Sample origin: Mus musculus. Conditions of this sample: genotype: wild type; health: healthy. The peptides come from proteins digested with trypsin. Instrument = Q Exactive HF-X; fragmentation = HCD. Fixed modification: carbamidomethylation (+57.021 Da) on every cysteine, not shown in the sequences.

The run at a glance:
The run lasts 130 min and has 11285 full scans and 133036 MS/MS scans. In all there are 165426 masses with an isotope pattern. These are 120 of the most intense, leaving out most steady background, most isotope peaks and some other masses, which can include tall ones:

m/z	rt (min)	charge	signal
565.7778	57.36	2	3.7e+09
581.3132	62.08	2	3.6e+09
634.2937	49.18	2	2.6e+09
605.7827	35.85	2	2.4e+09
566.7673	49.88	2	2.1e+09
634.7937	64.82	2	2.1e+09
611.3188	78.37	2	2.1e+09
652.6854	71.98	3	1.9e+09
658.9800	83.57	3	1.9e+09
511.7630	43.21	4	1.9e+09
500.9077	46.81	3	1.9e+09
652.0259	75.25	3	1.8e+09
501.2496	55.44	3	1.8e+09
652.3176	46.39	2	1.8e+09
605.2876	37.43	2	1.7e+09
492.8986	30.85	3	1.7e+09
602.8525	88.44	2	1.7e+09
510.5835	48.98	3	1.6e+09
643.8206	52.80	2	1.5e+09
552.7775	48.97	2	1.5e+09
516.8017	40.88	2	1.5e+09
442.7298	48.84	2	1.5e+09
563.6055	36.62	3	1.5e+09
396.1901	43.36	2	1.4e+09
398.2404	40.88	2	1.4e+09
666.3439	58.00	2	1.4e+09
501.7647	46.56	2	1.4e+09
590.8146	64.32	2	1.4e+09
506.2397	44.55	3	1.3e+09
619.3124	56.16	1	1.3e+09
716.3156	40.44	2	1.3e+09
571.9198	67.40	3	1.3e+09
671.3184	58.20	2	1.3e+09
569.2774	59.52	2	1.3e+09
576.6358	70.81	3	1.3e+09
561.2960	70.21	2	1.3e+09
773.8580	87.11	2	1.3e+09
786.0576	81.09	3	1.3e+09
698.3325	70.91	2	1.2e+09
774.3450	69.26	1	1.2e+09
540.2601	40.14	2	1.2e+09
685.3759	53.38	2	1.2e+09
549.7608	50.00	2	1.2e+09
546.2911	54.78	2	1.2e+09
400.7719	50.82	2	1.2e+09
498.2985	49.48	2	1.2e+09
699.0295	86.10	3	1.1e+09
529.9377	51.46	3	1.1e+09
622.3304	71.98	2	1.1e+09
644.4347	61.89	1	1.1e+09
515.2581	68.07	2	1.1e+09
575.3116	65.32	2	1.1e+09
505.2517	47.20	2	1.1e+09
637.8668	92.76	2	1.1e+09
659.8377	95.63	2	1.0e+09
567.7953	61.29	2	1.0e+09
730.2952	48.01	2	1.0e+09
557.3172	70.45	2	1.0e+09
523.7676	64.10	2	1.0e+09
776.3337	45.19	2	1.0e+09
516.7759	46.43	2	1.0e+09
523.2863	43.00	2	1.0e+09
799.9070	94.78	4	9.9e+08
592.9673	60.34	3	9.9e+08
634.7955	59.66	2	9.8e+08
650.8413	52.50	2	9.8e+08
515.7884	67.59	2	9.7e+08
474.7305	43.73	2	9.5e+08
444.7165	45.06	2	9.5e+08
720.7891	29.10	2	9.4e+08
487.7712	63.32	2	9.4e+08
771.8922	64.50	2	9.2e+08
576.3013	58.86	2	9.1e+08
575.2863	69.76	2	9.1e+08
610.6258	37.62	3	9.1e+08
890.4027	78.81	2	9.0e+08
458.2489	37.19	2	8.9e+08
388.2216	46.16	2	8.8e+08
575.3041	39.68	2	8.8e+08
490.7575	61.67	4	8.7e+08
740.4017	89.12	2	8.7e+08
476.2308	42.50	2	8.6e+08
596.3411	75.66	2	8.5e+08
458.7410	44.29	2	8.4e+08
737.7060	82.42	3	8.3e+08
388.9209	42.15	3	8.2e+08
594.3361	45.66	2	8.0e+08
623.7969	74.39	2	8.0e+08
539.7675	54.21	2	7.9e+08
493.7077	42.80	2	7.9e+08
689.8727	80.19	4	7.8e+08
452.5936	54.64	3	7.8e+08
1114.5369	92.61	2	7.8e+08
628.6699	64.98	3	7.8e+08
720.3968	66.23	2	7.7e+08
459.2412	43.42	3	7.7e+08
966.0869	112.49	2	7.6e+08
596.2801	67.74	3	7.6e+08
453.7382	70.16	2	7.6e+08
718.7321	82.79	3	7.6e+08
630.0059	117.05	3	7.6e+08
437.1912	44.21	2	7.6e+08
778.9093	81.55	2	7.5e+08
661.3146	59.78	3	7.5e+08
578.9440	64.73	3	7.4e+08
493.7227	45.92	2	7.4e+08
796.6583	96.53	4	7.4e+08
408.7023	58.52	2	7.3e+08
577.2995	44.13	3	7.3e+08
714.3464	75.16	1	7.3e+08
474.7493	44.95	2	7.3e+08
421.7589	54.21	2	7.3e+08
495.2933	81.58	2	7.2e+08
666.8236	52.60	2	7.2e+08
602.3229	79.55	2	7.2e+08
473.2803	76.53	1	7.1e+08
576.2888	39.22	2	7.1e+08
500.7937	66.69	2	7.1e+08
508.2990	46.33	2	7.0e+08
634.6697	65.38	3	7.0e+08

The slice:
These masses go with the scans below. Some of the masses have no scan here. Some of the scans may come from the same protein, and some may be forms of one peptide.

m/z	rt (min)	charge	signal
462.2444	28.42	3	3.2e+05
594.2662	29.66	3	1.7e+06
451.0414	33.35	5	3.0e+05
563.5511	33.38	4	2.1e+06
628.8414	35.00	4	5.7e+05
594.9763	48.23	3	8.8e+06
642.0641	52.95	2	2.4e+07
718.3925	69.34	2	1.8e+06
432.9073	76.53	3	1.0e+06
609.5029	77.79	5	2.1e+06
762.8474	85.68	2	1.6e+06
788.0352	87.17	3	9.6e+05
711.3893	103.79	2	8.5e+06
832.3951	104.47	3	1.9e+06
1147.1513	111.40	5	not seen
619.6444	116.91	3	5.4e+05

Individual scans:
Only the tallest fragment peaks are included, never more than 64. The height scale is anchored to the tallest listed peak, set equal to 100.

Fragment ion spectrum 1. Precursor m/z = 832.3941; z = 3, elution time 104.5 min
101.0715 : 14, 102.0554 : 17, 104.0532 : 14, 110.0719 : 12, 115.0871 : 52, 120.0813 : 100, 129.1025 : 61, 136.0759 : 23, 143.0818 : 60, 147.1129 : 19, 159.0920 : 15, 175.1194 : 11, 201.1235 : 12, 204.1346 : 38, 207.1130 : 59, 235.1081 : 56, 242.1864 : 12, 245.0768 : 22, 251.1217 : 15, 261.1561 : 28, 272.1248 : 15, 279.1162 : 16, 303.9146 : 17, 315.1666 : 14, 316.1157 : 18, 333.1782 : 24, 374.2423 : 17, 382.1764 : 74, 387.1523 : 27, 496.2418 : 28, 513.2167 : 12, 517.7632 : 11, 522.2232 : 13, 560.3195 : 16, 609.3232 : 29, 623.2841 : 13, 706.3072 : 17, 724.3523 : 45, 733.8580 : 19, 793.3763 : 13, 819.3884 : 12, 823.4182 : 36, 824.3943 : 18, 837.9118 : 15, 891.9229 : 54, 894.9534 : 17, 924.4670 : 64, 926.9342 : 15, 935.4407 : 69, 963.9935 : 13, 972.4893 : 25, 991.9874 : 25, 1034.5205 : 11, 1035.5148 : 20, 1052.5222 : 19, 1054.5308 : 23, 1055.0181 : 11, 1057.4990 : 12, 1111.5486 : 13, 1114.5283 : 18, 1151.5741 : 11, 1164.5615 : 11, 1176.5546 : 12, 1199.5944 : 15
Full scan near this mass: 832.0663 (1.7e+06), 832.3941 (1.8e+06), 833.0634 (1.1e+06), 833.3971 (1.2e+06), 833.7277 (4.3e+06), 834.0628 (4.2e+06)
Possible identities: {"SFFMISPTDQQVHCWAWLNK": "99%"}
Source protein: Pyruvate dehydrogenase phosphatase regulatory subunit, mitochondrial (Pdpr, Q7TSQ8)
Peak annotations: [(147.1129, "y1"), (261.1561, "y2"), (374.2423, "y3"), (560.3195, "y4"), (1114.5283, "y8"), (891.9229, "y14^2"), (935.4407, "y15^2"), (991.9874, "y16^2"), (1057.4990, "y17^2"), (235.1081, "b2"), (382.1764, "b3"), (513.2167, "b4"), (129.1025, "y1-H2O"), (926.9342, "y15-NH3^2"), (207.1130, "a2"), (101.0715, "imm(Q)"), (104.0532, "imm(M)"), (110.0719, "imm(H)"), (120.0813, "imm(F)"), (159.0920, "imm(W)")]
Probable co-eluting peptide: AAEDYGVIKTDMFQTVDLYEGK, charge 3, m/z 831.73; its peaks: b2 143.0818, y2 204.1346, b3 272.1248, y3 333.1782, b4 387.1523, y4 496.2418, y5 609.3232, b7 706.3072, y6 724.3523, b8 819.3884, y7 823.4182, y8 924.4670, y9 1052.5222, y10 1199.5944

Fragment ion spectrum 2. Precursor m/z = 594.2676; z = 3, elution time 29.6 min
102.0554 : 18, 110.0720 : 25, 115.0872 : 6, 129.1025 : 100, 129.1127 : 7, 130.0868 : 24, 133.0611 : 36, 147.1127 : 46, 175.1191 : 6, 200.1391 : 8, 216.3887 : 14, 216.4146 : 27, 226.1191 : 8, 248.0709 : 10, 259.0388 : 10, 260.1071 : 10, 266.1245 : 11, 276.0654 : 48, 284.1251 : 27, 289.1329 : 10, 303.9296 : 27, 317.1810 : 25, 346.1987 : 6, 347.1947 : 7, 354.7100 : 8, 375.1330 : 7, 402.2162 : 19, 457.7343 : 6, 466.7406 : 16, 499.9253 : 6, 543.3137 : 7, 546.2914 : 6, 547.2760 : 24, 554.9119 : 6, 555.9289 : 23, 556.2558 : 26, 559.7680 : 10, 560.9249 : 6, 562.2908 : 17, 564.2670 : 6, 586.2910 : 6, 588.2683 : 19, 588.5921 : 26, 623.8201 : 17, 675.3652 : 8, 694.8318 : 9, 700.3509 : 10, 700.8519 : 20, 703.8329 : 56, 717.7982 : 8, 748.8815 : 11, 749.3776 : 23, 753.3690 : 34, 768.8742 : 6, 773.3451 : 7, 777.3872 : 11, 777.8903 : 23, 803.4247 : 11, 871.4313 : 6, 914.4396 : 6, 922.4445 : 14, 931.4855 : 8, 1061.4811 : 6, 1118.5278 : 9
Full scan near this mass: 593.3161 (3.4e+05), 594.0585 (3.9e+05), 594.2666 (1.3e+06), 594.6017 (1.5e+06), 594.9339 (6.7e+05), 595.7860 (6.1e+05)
Possible identities: {"DCVCKGEEGAKAEAEK": "99%"}
Source protein: Metallothionein-3 (Mt3, P28184)
Peak annotations: [(147.1127, "y1"), (347.1947, "y3"), (547.2760, "y5"), (675.3652, "y6"), (803.4247, "y8"), (402.2162, "y8^2"), (466.7406, "y9^2"), (1118.5278, "y11"), (559.7680, "y11^2"), (623.8201, "y12^2"), (703.8329, "y13^2"), (753.3690, "y14^2"), (276.0654, "b2"), (375.1330, "b3"), (717.7982, "b13^2"), (129.1025, "y1-H2O"), (130.0868, "y1-NH3"), (457.7343, "y9-H2O^2"), (694.8318, "y13-H2O^2"), (248.0709, "a2"), (588.2683, "prec-H2O^3"), (588.5921, "prec-NH3^3"), (102.0554, "imm(E)")]

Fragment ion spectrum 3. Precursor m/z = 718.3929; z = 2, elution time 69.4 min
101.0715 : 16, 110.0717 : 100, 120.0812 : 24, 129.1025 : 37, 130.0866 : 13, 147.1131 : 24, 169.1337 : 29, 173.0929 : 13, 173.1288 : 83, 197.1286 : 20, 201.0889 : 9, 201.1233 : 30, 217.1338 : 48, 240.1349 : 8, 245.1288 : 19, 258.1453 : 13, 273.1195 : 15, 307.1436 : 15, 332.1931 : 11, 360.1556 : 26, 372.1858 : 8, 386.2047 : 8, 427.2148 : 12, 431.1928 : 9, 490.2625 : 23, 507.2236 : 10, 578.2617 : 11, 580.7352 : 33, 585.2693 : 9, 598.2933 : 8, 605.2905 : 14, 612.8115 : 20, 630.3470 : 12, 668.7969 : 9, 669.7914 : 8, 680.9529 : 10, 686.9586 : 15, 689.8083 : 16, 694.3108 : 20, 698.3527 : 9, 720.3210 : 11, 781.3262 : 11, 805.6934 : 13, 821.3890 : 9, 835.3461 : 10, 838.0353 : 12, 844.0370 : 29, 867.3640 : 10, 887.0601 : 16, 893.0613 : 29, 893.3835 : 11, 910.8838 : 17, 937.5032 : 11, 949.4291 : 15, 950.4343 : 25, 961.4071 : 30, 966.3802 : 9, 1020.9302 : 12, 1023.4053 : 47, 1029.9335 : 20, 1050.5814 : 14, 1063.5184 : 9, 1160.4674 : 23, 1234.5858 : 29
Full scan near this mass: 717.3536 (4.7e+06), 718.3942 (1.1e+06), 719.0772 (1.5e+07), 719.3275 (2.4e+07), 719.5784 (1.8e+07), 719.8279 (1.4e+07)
Possible identities: {"SANILLDKDFTAK": "90%"}
Source protein: Interleukin-1 receptor-associated kinase 4 (Irak4, Q8R4K2)
Peak annotations: [(147.1131, "y1"), (937.5032, "y8"), (1050.5814, "y9"), (273.1195, "b3"), (386.2047, "b4"), (129.1025, "y1-H2O"), (130.0866, "y1-NH3"), (201.1233, "y2-NH3"), (120.0812, "imm(F)")]
Probable co-eluting peptide: VPFDAATLHTSTAMAAQHGMDDDGTGQK, charge 4, m/z 719.07; its peaks: b2 197.1286, y3 332.1931, y5 490.2625, y6 605.2905, y7 720.3210, y8 835.3461, y9 966.3802, y10 1023.4053, y11 1160.4674

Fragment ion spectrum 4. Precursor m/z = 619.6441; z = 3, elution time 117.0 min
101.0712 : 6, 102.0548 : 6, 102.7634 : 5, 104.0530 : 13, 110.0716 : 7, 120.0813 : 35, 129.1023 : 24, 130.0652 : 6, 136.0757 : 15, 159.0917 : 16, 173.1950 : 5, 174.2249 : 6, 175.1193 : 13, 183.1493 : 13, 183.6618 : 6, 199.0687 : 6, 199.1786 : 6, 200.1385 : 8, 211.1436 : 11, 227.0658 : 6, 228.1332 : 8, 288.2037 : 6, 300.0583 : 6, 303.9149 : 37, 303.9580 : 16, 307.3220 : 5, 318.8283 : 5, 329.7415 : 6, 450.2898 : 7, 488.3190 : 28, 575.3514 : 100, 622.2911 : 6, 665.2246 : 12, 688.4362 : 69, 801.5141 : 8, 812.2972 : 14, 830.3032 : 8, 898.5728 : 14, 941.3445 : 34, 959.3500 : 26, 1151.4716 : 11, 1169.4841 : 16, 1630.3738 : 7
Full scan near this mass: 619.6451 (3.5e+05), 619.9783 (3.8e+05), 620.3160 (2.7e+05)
Possible identities: {"EDWDHFEPLLSSLLR": "99%"}
Source protein: Pyruvate dehydrogenase phosphatase regulatory subunit, mitochondrial (Pdpr, Q7TSQ8)
Peak annotations: [(175.1193, "y1"), (288.2037, "y2"), (488.3190, "y4"), (575.3514, "y5"), (688.4362, "y6"), (801.5141, "y7"), (898.5728, "y8"), (830.3032, "b6"), (959.3500, "b7"), (1169.4841, "b9"), (227.0658, "b2-H2O"), (665.2246, "b5-H2O"), (812.2972, "b6-H2O"), (941.3445, "b7-H2O"), (1151.4716, "b9-H2O"), (102.0548, "a1"), (183.1493, "internal PL-CO"), (211.1436, "internal PL"), (110.0716, "imm(H)"), (120.0813, "imm(F)"), (159.0917, "imm(W)")]

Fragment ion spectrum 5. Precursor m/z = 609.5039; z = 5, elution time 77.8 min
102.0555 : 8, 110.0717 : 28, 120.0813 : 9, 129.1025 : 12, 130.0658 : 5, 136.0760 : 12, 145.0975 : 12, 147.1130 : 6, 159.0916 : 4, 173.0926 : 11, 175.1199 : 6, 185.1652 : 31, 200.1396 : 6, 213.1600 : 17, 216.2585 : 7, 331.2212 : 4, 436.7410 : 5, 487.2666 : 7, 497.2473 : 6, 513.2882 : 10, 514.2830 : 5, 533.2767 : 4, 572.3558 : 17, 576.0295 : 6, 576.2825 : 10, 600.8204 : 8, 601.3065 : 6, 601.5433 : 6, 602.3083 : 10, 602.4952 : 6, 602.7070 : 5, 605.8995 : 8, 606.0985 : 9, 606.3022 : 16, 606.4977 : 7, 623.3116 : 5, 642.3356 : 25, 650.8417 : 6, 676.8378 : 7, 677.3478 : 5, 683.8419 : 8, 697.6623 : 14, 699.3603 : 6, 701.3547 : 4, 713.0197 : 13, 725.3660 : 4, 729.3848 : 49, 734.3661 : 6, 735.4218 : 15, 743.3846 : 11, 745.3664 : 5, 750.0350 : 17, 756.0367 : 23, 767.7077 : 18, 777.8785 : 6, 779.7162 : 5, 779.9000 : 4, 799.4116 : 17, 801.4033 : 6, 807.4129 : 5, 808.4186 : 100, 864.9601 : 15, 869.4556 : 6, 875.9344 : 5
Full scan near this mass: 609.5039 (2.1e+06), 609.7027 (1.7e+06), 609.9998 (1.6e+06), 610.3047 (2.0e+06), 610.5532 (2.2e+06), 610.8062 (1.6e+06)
Possible identities: {"RLGWETPLHFDHSTYTETHYGQVLR": "99%"}
Source protein: Myosin XVB (Myo15b, I7HPW8)
Peak annotations: [(175.1199, "y1"), (572.3558, "y5"), (735.4218, "y6"), (436.7410, "y7^2"), (487.2666, "y8^2"), (602.3083, "y10^2"), (683.8419, "y11^2"), (734.3661, "y12^2"), (777.8785, "y13^2"), (697.6623, "y17^3"), (767.7077, "y19^3"), (801.4033, "y20^3"), (513.2882, "b4"), (642.3356, "b5"), (743.3846, "b6"), (676.8378, "b11^2"), (745.3664, "b12^2"), (497.2473, "b12^3"), (725.3660, "b6-H2O"), (605.8995, "prec-H2O^5"), (606.0985, "prec-NH3^5"), (102.0555, "imm(E)"), (110.0717, "imm(H)"), (120.0813, "imm(F)"), (136.0760, "imm(Y)"), (159.0916, "imm(W)"), (606.3022, "prec-NH3^5+i"), (606.4977, "prec-NH3^5+2i")]

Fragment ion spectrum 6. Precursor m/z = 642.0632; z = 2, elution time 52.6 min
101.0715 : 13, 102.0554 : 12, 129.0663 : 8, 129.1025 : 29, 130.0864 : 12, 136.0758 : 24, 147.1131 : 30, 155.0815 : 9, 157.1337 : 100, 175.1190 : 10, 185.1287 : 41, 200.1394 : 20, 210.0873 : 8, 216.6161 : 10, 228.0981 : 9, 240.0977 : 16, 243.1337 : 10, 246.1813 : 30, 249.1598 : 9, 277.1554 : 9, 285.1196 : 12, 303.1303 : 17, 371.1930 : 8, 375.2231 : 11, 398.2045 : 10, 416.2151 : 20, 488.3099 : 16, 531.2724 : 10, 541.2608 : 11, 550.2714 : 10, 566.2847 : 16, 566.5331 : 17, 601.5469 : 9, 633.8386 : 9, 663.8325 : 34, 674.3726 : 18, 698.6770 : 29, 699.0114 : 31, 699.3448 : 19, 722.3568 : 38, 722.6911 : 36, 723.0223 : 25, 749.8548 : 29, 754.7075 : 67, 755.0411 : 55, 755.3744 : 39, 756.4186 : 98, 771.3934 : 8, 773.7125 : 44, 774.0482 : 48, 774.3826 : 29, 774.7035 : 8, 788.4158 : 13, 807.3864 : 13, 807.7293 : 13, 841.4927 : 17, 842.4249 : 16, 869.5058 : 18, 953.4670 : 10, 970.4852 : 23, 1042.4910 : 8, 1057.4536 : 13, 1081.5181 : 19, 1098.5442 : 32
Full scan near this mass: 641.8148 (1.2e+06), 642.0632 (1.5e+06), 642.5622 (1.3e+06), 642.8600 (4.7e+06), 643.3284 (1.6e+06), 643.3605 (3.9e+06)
Possible identities: no peptide assigned

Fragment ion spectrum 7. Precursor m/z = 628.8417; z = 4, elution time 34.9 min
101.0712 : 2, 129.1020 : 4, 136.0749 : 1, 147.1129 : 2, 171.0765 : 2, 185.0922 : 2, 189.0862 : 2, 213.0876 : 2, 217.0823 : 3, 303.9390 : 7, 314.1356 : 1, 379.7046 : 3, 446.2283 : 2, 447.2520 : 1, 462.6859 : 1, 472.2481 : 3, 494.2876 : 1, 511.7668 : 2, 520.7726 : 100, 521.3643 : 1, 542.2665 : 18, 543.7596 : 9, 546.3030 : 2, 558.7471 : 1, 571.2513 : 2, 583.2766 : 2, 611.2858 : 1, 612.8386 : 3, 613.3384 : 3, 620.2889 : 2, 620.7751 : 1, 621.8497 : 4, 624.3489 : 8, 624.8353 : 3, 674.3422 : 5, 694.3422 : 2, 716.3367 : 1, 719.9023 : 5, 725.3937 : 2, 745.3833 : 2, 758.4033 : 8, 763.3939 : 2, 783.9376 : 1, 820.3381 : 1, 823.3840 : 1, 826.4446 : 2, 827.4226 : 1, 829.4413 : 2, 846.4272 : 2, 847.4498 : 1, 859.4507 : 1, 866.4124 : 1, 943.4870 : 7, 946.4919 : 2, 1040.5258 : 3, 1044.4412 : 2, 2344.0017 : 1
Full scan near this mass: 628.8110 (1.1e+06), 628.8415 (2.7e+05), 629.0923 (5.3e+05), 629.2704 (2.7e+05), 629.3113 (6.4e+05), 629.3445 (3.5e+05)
Possible identities: {"KKEQKPFTPASPVQSTPSKPSDK": "90%"}
Source protein: Calpastatin (Cast, P51125)
Peak annotations: [(147.1129, "y1"), (446.2283, "y4"), (758.4033, "y7"), (379.7046, "y7^2"), (859.4507, "y8"), (946.4919, "y9"), (763.3939, "y15^2"), (129.1020, "b2^2"), (494.2876, "b8^2"), (621.8497, "b11^2"), (447.2520, "b12^3"), (719.9023, "b13^2"), (783.9376, "b14^2"), (612.8386, "b11-H2O^2"), (613.3384, "b11-NH3^2"), (624.3489, "prec-H2O^4"), (101.0712, "imm(Q)")]

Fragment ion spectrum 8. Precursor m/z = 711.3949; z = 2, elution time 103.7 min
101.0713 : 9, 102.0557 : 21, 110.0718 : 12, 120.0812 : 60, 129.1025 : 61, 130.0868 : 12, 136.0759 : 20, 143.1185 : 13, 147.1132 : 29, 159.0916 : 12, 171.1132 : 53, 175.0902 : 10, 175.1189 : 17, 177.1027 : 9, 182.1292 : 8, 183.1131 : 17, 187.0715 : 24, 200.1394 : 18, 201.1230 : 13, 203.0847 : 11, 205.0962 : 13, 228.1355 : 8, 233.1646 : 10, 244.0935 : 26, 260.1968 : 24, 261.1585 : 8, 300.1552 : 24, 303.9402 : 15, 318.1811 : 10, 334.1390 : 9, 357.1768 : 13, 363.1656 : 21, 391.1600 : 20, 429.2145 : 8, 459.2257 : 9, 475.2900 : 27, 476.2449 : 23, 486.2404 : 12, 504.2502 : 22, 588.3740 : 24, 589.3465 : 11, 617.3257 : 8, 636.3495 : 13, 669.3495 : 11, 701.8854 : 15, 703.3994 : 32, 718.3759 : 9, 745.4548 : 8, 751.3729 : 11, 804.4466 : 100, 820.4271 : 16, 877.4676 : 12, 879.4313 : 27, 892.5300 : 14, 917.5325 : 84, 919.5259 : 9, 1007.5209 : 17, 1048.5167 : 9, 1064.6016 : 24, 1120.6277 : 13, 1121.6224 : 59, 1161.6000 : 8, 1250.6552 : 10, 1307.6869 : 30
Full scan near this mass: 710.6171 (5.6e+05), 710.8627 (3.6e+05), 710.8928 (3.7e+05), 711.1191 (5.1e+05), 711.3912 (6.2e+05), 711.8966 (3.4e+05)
Possible identities: {"IGEGFLTDLSQLK isolated at M+1": "90%"}
Source protein: Glycogen phosphorylase, brain form (Pygb, Q8CI94)
Peak annotations: [(147.1132, "y1"), (260.1968, "y2"), (475.2900, "y4"), (588.3740, "y5"), (703.3994, "y6"), (804.4466, "y7"), (917.5325, "y8"), (1064.6016, "y9"), (1121.6224, "y10"), (1250.6552, "y11"), (1307.6869, "y12"), (171.1132, "b2"), (300.1552, "b3"), (357.1768, "b4"), (504.2502, "b5"), (617.3257, "b6"), (718.3759, "b7"), (129.1025, "y1-H2O"), (130.0868, "y1-NH3"), (486.2404, "b5-H2O"), (143.1185, "a2"), (701.8854, "prec-H2O^2"), (177.1027, "internal GF-CO"), (183.1131, "internal LS-H2O"), (187.0715, "internal GE"), (201.1230, "internal LS"), (205.0962, "internal GF"), (233.1646, "internal FL-CO"), (244.0935, "internal GEG"), (261.1585, "internal FL"), (318.1811, "internal GFL"), (334.1390, "internal EGF"), (391.1600, "internal GEGF"), (101.0713, "imm(Q)"), (102.0557, "imm(E)"), (120.0812, "imm(F)")]

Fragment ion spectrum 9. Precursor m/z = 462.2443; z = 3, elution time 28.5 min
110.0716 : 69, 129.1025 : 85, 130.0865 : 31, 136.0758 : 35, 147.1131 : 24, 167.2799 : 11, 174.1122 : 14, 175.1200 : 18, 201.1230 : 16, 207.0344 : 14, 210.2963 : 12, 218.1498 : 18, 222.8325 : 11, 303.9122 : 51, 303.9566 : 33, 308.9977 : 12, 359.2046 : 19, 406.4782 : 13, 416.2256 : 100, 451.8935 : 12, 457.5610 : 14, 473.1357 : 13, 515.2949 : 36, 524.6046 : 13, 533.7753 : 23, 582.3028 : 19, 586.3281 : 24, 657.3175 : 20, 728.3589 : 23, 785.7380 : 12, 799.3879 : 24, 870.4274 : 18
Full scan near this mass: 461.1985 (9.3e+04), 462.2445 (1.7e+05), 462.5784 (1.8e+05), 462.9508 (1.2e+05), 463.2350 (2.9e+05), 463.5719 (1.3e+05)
Possible identities: {"AKEAEAGAAAVGPSR": "98%"}
Source protein: Vacuolar protein sorting-associated protein 18 homolog (Vps18, Q8R307)
Peak annotations: [(175.1200, "y1"), (359.2046, "y3"), (416.2256, "y4"), (515.2949, "y5"), (586.3281, "y6"), (657.3175, "b7"), (728.3589, "b8"), (799.3879, "b9"), (870.4274, "b10")]

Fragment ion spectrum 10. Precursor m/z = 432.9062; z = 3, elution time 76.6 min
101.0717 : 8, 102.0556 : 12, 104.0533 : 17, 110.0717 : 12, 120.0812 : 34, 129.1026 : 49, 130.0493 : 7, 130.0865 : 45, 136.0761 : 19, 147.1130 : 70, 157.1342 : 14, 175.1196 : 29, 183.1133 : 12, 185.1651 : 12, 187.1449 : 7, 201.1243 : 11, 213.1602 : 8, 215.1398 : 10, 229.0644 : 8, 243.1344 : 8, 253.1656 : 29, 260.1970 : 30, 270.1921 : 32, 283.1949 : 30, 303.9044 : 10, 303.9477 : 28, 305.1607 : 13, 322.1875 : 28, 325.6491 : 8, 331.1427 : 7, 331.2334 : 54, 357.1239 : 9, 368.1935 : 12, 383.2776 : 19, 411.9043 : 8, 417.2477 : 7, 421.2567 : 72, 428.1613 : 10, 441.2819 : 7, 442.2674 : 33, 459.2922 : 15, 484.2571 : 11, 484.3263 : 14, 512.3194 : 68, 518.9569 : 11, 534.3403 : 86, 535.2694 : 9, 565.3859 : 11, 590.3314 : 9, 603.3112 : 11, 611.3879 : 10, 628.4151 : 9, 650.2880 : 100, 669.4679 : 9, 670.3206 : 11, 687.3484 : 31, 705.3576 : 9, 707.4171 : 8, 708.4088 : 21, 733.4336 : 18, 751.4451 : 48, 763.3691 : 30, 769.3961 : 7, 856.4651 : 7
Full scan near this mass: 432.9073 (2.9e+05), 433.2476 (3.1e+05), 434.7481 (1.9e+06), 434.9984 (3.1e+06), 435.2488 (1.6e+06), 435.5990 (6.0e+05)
Possible identities: {"SRYQDILVFR": "99%"}
Source protein: Spermidine synthase (Srm, Q64674)
Peak annotations: [(175.1196, "y1"), (322.1875, "y2"), (421.2567, "y3"), (534.3403, "y4"), (535.2694, "b4"), (650.2880, "b5"), (325.6491, "b5^2"), (763.3691, "b6"), (305.1607, "y2-NH3"), (101.0717, "imm(Q)"), (120.0812, "imm(F)"), (136.0761, "imm(Y)")]

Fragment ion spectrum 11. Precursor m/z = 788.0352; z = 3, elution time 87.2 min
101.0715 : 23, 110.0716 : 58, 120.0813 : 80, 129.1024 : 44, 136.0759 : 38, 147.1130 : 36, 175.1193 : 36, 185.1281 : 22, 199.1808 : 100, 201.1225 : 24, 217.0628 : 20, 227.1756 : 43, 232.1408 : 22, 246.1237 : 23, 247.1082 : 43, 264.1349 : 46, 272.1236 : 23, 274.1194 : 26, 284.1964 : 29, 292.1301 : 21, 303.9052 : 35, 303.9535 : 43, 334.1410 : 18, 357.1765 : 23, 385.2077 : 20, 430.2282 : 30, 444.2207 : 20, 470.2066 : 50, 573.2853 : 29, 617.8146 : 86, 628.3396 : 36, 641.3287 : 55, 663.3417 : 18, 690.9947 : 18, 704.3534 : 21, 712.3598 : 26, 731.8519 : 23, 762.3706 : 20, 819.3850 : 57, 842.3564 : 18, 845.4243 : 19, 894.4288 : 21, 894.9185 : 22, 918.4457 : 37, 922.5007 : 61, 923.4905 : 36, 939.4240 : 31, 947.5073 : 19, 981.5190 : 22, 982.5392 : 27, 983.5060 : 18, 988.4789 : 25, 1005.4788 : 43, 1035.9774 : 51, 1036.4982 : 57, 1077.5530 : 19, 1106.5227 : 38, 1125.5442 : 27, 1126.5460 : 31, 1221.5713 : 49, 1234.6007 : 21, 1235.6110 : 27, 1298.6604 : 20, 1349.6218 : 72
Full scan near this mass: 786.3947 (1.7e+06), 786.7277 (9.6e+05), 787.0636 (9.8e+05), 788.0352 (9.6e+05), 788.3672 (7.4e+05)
Possible identities: {"QYPWGIVQVENENHCDFVK": "60%", "QYGQTVATYESCSTAAFKHGR": "5%"}
Another sequence also explains some of the peaks.
Source protein: Septin-10 (Septin10, Q8C650), if the peptide is right
Peak annotations under the best match: [(147.1130, "y1"), (894.4288, "y15^2"), (1035.9774, "y17^2"), (690.9947, "y17^3"), (292.1301, "b2"), (129.1024, "y1-H2O"), (246.1237, "y4-NH3^2"), (274.1194, "b2-H2O"), (101.0715, "a1"), (264.1349, "a2"), (110.0716, "imm(H)"), (120.0813, "imm(F)"), (136.0759, "imm(Y)")]
Probable co-eluting peptide: EGFFGNPLAPNPADK, charge 2, m/z 787.39; its peaks: b3 334.1410, y4 430.2282, y6 641.3287, y7 712.3598, y9 922.5007

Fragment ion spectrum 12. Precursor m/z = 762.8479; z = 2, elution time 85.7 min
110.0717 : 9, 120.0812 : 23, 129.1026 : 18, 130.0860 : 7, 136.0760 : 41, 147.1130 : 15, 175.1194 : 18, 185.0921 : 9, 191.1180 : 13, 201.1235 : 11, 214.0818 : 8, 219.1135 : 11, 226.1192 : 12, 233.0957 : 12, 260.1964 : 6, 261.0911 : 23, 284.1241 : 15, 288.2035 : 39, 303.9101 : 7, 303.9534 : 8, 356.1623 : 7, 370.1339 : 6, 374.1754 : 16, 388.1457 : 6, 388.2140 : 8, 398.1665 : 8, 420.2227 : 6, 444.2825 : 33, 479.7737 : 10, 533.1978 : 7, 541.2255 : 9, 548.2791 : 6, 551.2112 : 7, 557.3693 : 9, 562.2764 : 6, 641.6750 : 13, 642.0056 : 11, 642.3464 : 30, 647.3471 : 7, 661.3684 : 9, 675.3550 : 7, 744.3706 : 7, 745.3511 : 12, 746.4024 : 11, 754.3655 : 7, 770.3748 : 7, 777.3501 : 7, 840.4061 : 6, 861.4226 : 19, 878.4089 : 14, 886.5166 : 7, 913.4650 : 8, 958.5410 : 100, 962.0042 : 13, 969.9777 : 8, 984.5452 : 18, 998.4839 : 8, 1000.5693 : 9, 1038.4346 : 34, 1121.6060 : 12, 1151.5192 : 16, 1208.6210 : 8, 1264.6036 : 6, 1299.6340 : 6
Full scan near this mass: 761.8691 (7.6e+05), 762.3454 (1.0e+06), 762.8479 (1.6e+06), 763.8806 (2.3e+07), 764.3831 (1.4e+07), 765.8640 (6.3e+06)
Possible identities: {"EMLICTNMEDLR": "99%"}
Source protein: Septin-10 (Septin10, Q8C650)
Peak annotations: [(175.1194, "y1"), (288.2035, "y2"), (777.3501, "y6"), (878.4089, "y7"), (1038.4346, "y8"), (1151.5192, "y9"), (1264.6036, "y10"), (261.0911, "b2"), (374.1754, "b3"), (356.1623, "b3-H2O"), (233.0957, "a2")]

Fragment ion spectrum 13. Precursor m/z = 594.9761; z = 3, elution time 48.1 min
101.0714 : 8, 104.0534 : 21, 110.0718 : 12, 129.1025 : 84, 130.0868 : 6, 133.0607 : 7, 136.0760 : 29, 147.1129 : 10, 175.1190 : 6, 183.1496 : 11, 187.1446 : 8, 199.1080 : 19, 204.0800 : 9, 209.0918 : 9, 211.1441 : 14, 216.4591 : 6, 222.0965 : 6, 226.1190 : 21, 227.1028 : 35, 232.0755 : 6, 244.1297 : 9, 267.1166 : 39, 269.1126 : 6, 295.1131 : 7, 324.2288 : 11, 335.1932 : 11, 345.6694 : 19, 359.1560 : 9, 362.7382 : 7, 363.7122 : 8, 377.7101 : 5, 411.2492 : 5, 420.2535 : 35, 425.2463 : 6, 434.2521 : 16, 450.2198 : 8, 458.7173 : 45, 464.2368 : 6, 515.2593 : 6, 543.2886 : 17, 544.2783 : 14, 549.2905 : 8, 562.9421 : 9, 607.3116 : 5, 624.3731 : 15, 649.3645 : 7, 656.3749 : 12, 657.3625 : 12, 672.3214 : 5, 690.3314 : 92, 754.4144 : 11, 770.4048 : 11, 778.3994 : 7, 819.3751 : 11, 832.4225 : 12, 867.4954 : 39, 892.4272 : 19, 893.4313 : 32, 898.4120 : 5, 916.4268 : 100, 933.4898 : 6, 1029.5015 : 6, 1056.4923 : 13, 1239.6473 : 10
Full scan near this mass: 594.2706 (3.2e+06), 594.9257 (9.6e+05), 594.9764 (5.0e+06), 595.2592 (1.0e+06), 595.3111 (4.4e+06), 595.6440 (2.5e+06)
Possible identities: {"DKDGKPLLPEPEETSK": "99%"}
Source protein: Calpastatin (Cast, P51125)
Peak annotations: [(147.1129, "y1"), (335.1932, "y3"), (464.2368, "y4"), (690.3314, "y6"), (345.6694, "y6^2"), (819.3751, "y7"), (916.4268, "y8"), (458.7173, "y8^2"), (515.2593, "y9^2"), (1239.6473, "y11"), (770.4048, "y14^2"), (244.1297, "b2"), (359.1560, "b3"), (544.2783, "b5"), (754.4144, "b7"), (377.7101, "b7^2"), (867.4954, "b8"), (434.2521, "b8^2"), (129.1025, "y1-H2O"), (130.0868, "y1-NH3"), (672.3214, "y6-H2O"), (898.4120, "y8-H2O"), (226.1190, "b2-H2O"), (227.1028, "b2-NH3"), (425.2463, "b8-H2O^2"), (183.1496, "internal PL-CO"), (211.1441, "internal PL"), (324.2288, "internal PLL")]

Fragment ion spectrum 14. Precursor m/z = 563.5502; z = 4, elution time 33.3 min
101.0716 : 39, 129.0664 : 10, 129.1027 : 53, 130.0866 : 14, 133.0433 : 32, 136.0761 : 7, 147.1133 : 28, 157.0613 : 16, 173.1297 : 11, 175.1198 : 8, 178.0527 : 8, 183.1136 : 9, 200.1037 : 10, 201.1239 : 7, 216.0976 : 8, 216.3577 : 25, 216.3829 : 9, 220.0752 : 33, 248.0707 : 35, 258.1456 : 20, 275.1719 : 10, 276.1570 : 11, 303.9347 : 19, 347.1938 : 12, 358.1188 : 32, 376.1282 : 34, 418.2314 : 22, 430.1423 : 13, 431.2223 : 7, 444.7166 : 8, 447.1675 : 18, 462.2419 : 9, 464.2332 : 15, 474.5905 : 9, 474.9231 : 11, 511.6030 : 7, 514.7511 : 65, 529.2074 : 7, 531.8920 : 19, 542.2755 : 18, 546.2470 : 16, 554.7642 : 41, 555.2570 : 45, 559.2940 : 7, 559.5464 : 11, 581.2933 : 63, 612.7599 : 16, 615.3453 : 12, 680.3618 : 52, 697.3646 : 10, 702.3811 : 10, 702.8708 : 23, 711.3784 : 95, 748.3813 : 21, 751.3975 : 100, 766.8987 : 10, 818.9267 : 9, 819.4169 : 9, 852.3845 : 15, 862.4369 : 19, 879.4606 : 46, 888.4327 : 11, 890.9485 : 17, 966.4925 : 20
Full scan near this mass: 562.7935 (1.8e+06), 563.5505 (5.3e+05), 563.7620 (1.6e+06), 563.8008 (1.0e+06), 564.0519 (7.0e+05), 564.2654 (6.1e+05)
Possible identities: {"KAASLGSSQPSRPHVGEAATATK": "90%"}
Source protein: Calpastatin (Cast, P51125)
Peak annotations: [(147.1133, "y1"), (748.3813, "y8"), (711.3784, "y14^2"), (474.5905, "y14^3"), (818.9267, "y16^2"), (862.4369, "y17^2"), (890.9485, "y18^2"), (615.3453, "b7"), (702.3811, "b8"), (702.8708, "b14^2"), (129.1027, "y1-H2O"), (130.0866, "y1-NH3"), (966.4925, "y10-H2O"), (766.8987, "y15-NH3^2"), (183.1136, "b2-NH3"), (559.2940, "prec-NH3^4"), (258.1456, "internal SLG"), (101.0716, "imm(Q)"), (474.9231, "y14^3+i"), (559.5464, "prec-NH3^4+i")]
Probable co-eluting peptide: CSQAVYAAEK, charge 2, m/z 563.77; its peaks: b2 248.0707, y2 276.1570, y3 347.1938, b3 376.1282, y4 418.2314, b4 447.1675, y5 581.2933, y6 680.3618, y7 751.3975, y8 879.4606

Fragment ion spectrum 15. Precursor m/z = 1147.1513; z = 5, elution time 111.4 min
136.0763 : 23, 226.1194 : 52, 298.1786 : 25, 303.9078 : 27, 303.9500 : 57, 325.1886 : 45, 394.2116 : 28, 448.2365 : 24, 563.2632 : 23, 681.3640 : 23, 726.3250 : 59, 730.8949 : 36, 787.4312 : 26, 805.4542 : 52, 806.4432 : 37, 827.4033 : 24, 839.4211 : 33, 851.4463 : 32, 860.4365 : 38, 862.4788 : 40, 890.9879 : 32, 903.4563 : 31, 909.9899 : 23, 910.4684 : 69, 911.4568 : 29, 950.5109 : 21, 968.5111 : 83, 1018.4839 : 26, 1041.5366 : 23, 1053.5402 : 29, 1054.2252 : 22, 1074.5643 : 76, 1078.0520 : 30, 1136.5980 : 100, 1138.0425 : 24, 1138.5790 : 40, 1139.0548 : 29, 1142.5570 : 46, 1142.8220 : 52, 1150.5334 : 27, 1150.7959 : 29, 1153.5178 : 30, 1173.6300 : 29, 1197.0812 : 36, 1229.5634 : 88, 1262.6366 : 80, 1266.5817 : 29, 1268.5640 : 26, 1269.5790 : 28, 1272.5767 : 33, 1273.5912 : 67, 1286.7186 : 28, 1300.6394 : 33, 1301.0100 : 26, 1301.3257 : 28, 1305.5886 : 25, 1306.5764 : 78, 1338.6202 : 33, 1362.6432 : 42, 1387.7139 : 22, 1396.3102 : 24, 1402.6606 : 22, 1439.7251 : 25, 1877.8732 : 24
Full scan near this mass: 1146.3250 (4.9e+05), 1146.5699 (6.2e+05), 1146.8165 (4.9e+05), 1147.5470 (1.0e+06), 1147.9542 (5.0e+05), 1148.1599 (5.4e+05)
Possible identities: unassigned

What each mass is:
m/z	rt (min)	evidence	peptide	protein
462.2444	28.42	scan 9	AKEAEAGAAAVGPSR	Vps18
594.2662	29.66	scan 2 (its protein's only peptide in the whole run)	DCVCKGEEGAKAEAEK	Mt3 (rests on one peptide)
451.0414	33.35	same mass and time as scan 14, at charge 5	KAASLGSSQPSRPHVGEAATATK	Cast
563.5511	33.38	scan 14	KAASLGSSQPSRPHVGEAATATK	Cast
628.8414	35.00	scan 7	KKEQKPFTPASPVQSTPSKPSDK	Cast
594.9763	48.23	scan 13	DKDGKPLLPEPEETSK	Cast
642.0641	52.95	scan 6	unlabelled	-
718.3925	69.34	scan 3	SANILLDKDFTAK	Irak4
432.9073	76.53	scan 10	SRYQDILVFR	Srm
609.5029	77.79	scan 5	RLGWETPLHFDHSTYTETHYGQVLR	Myo15b
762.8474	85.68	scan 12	EMLICTNMEDLR	Septin10
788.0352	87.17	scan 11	QYPWGIVQVENENHCDFVK (uncertain)	Septin10, if the peptide is right
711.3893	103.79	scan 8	IGEGFLTDLSQLK isolated at M+1	Pygb
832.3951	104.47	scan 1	SFFMISPTDQQVHCWAWLNK	Pdpr
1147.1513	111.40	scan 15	unlabelled	-
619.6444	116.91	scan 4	EDWDHFEPLLSSLLR	Pdpr

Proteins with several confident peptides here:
- Scans 1 and 4: 2 peptides of Pyruvate dehydrogenase phosphatase regulatory subunit, mitochondrial (Pdpr, Q7TSQ8). These scans cover residues 326-340 and 584-603 of its 878 residues.
- Scans 7, 13 and 14: 3 peptides of Calpastatin (Cast, P51125). These scans cover residues 48-70, 209-231 and 426-441 of its 788 residues.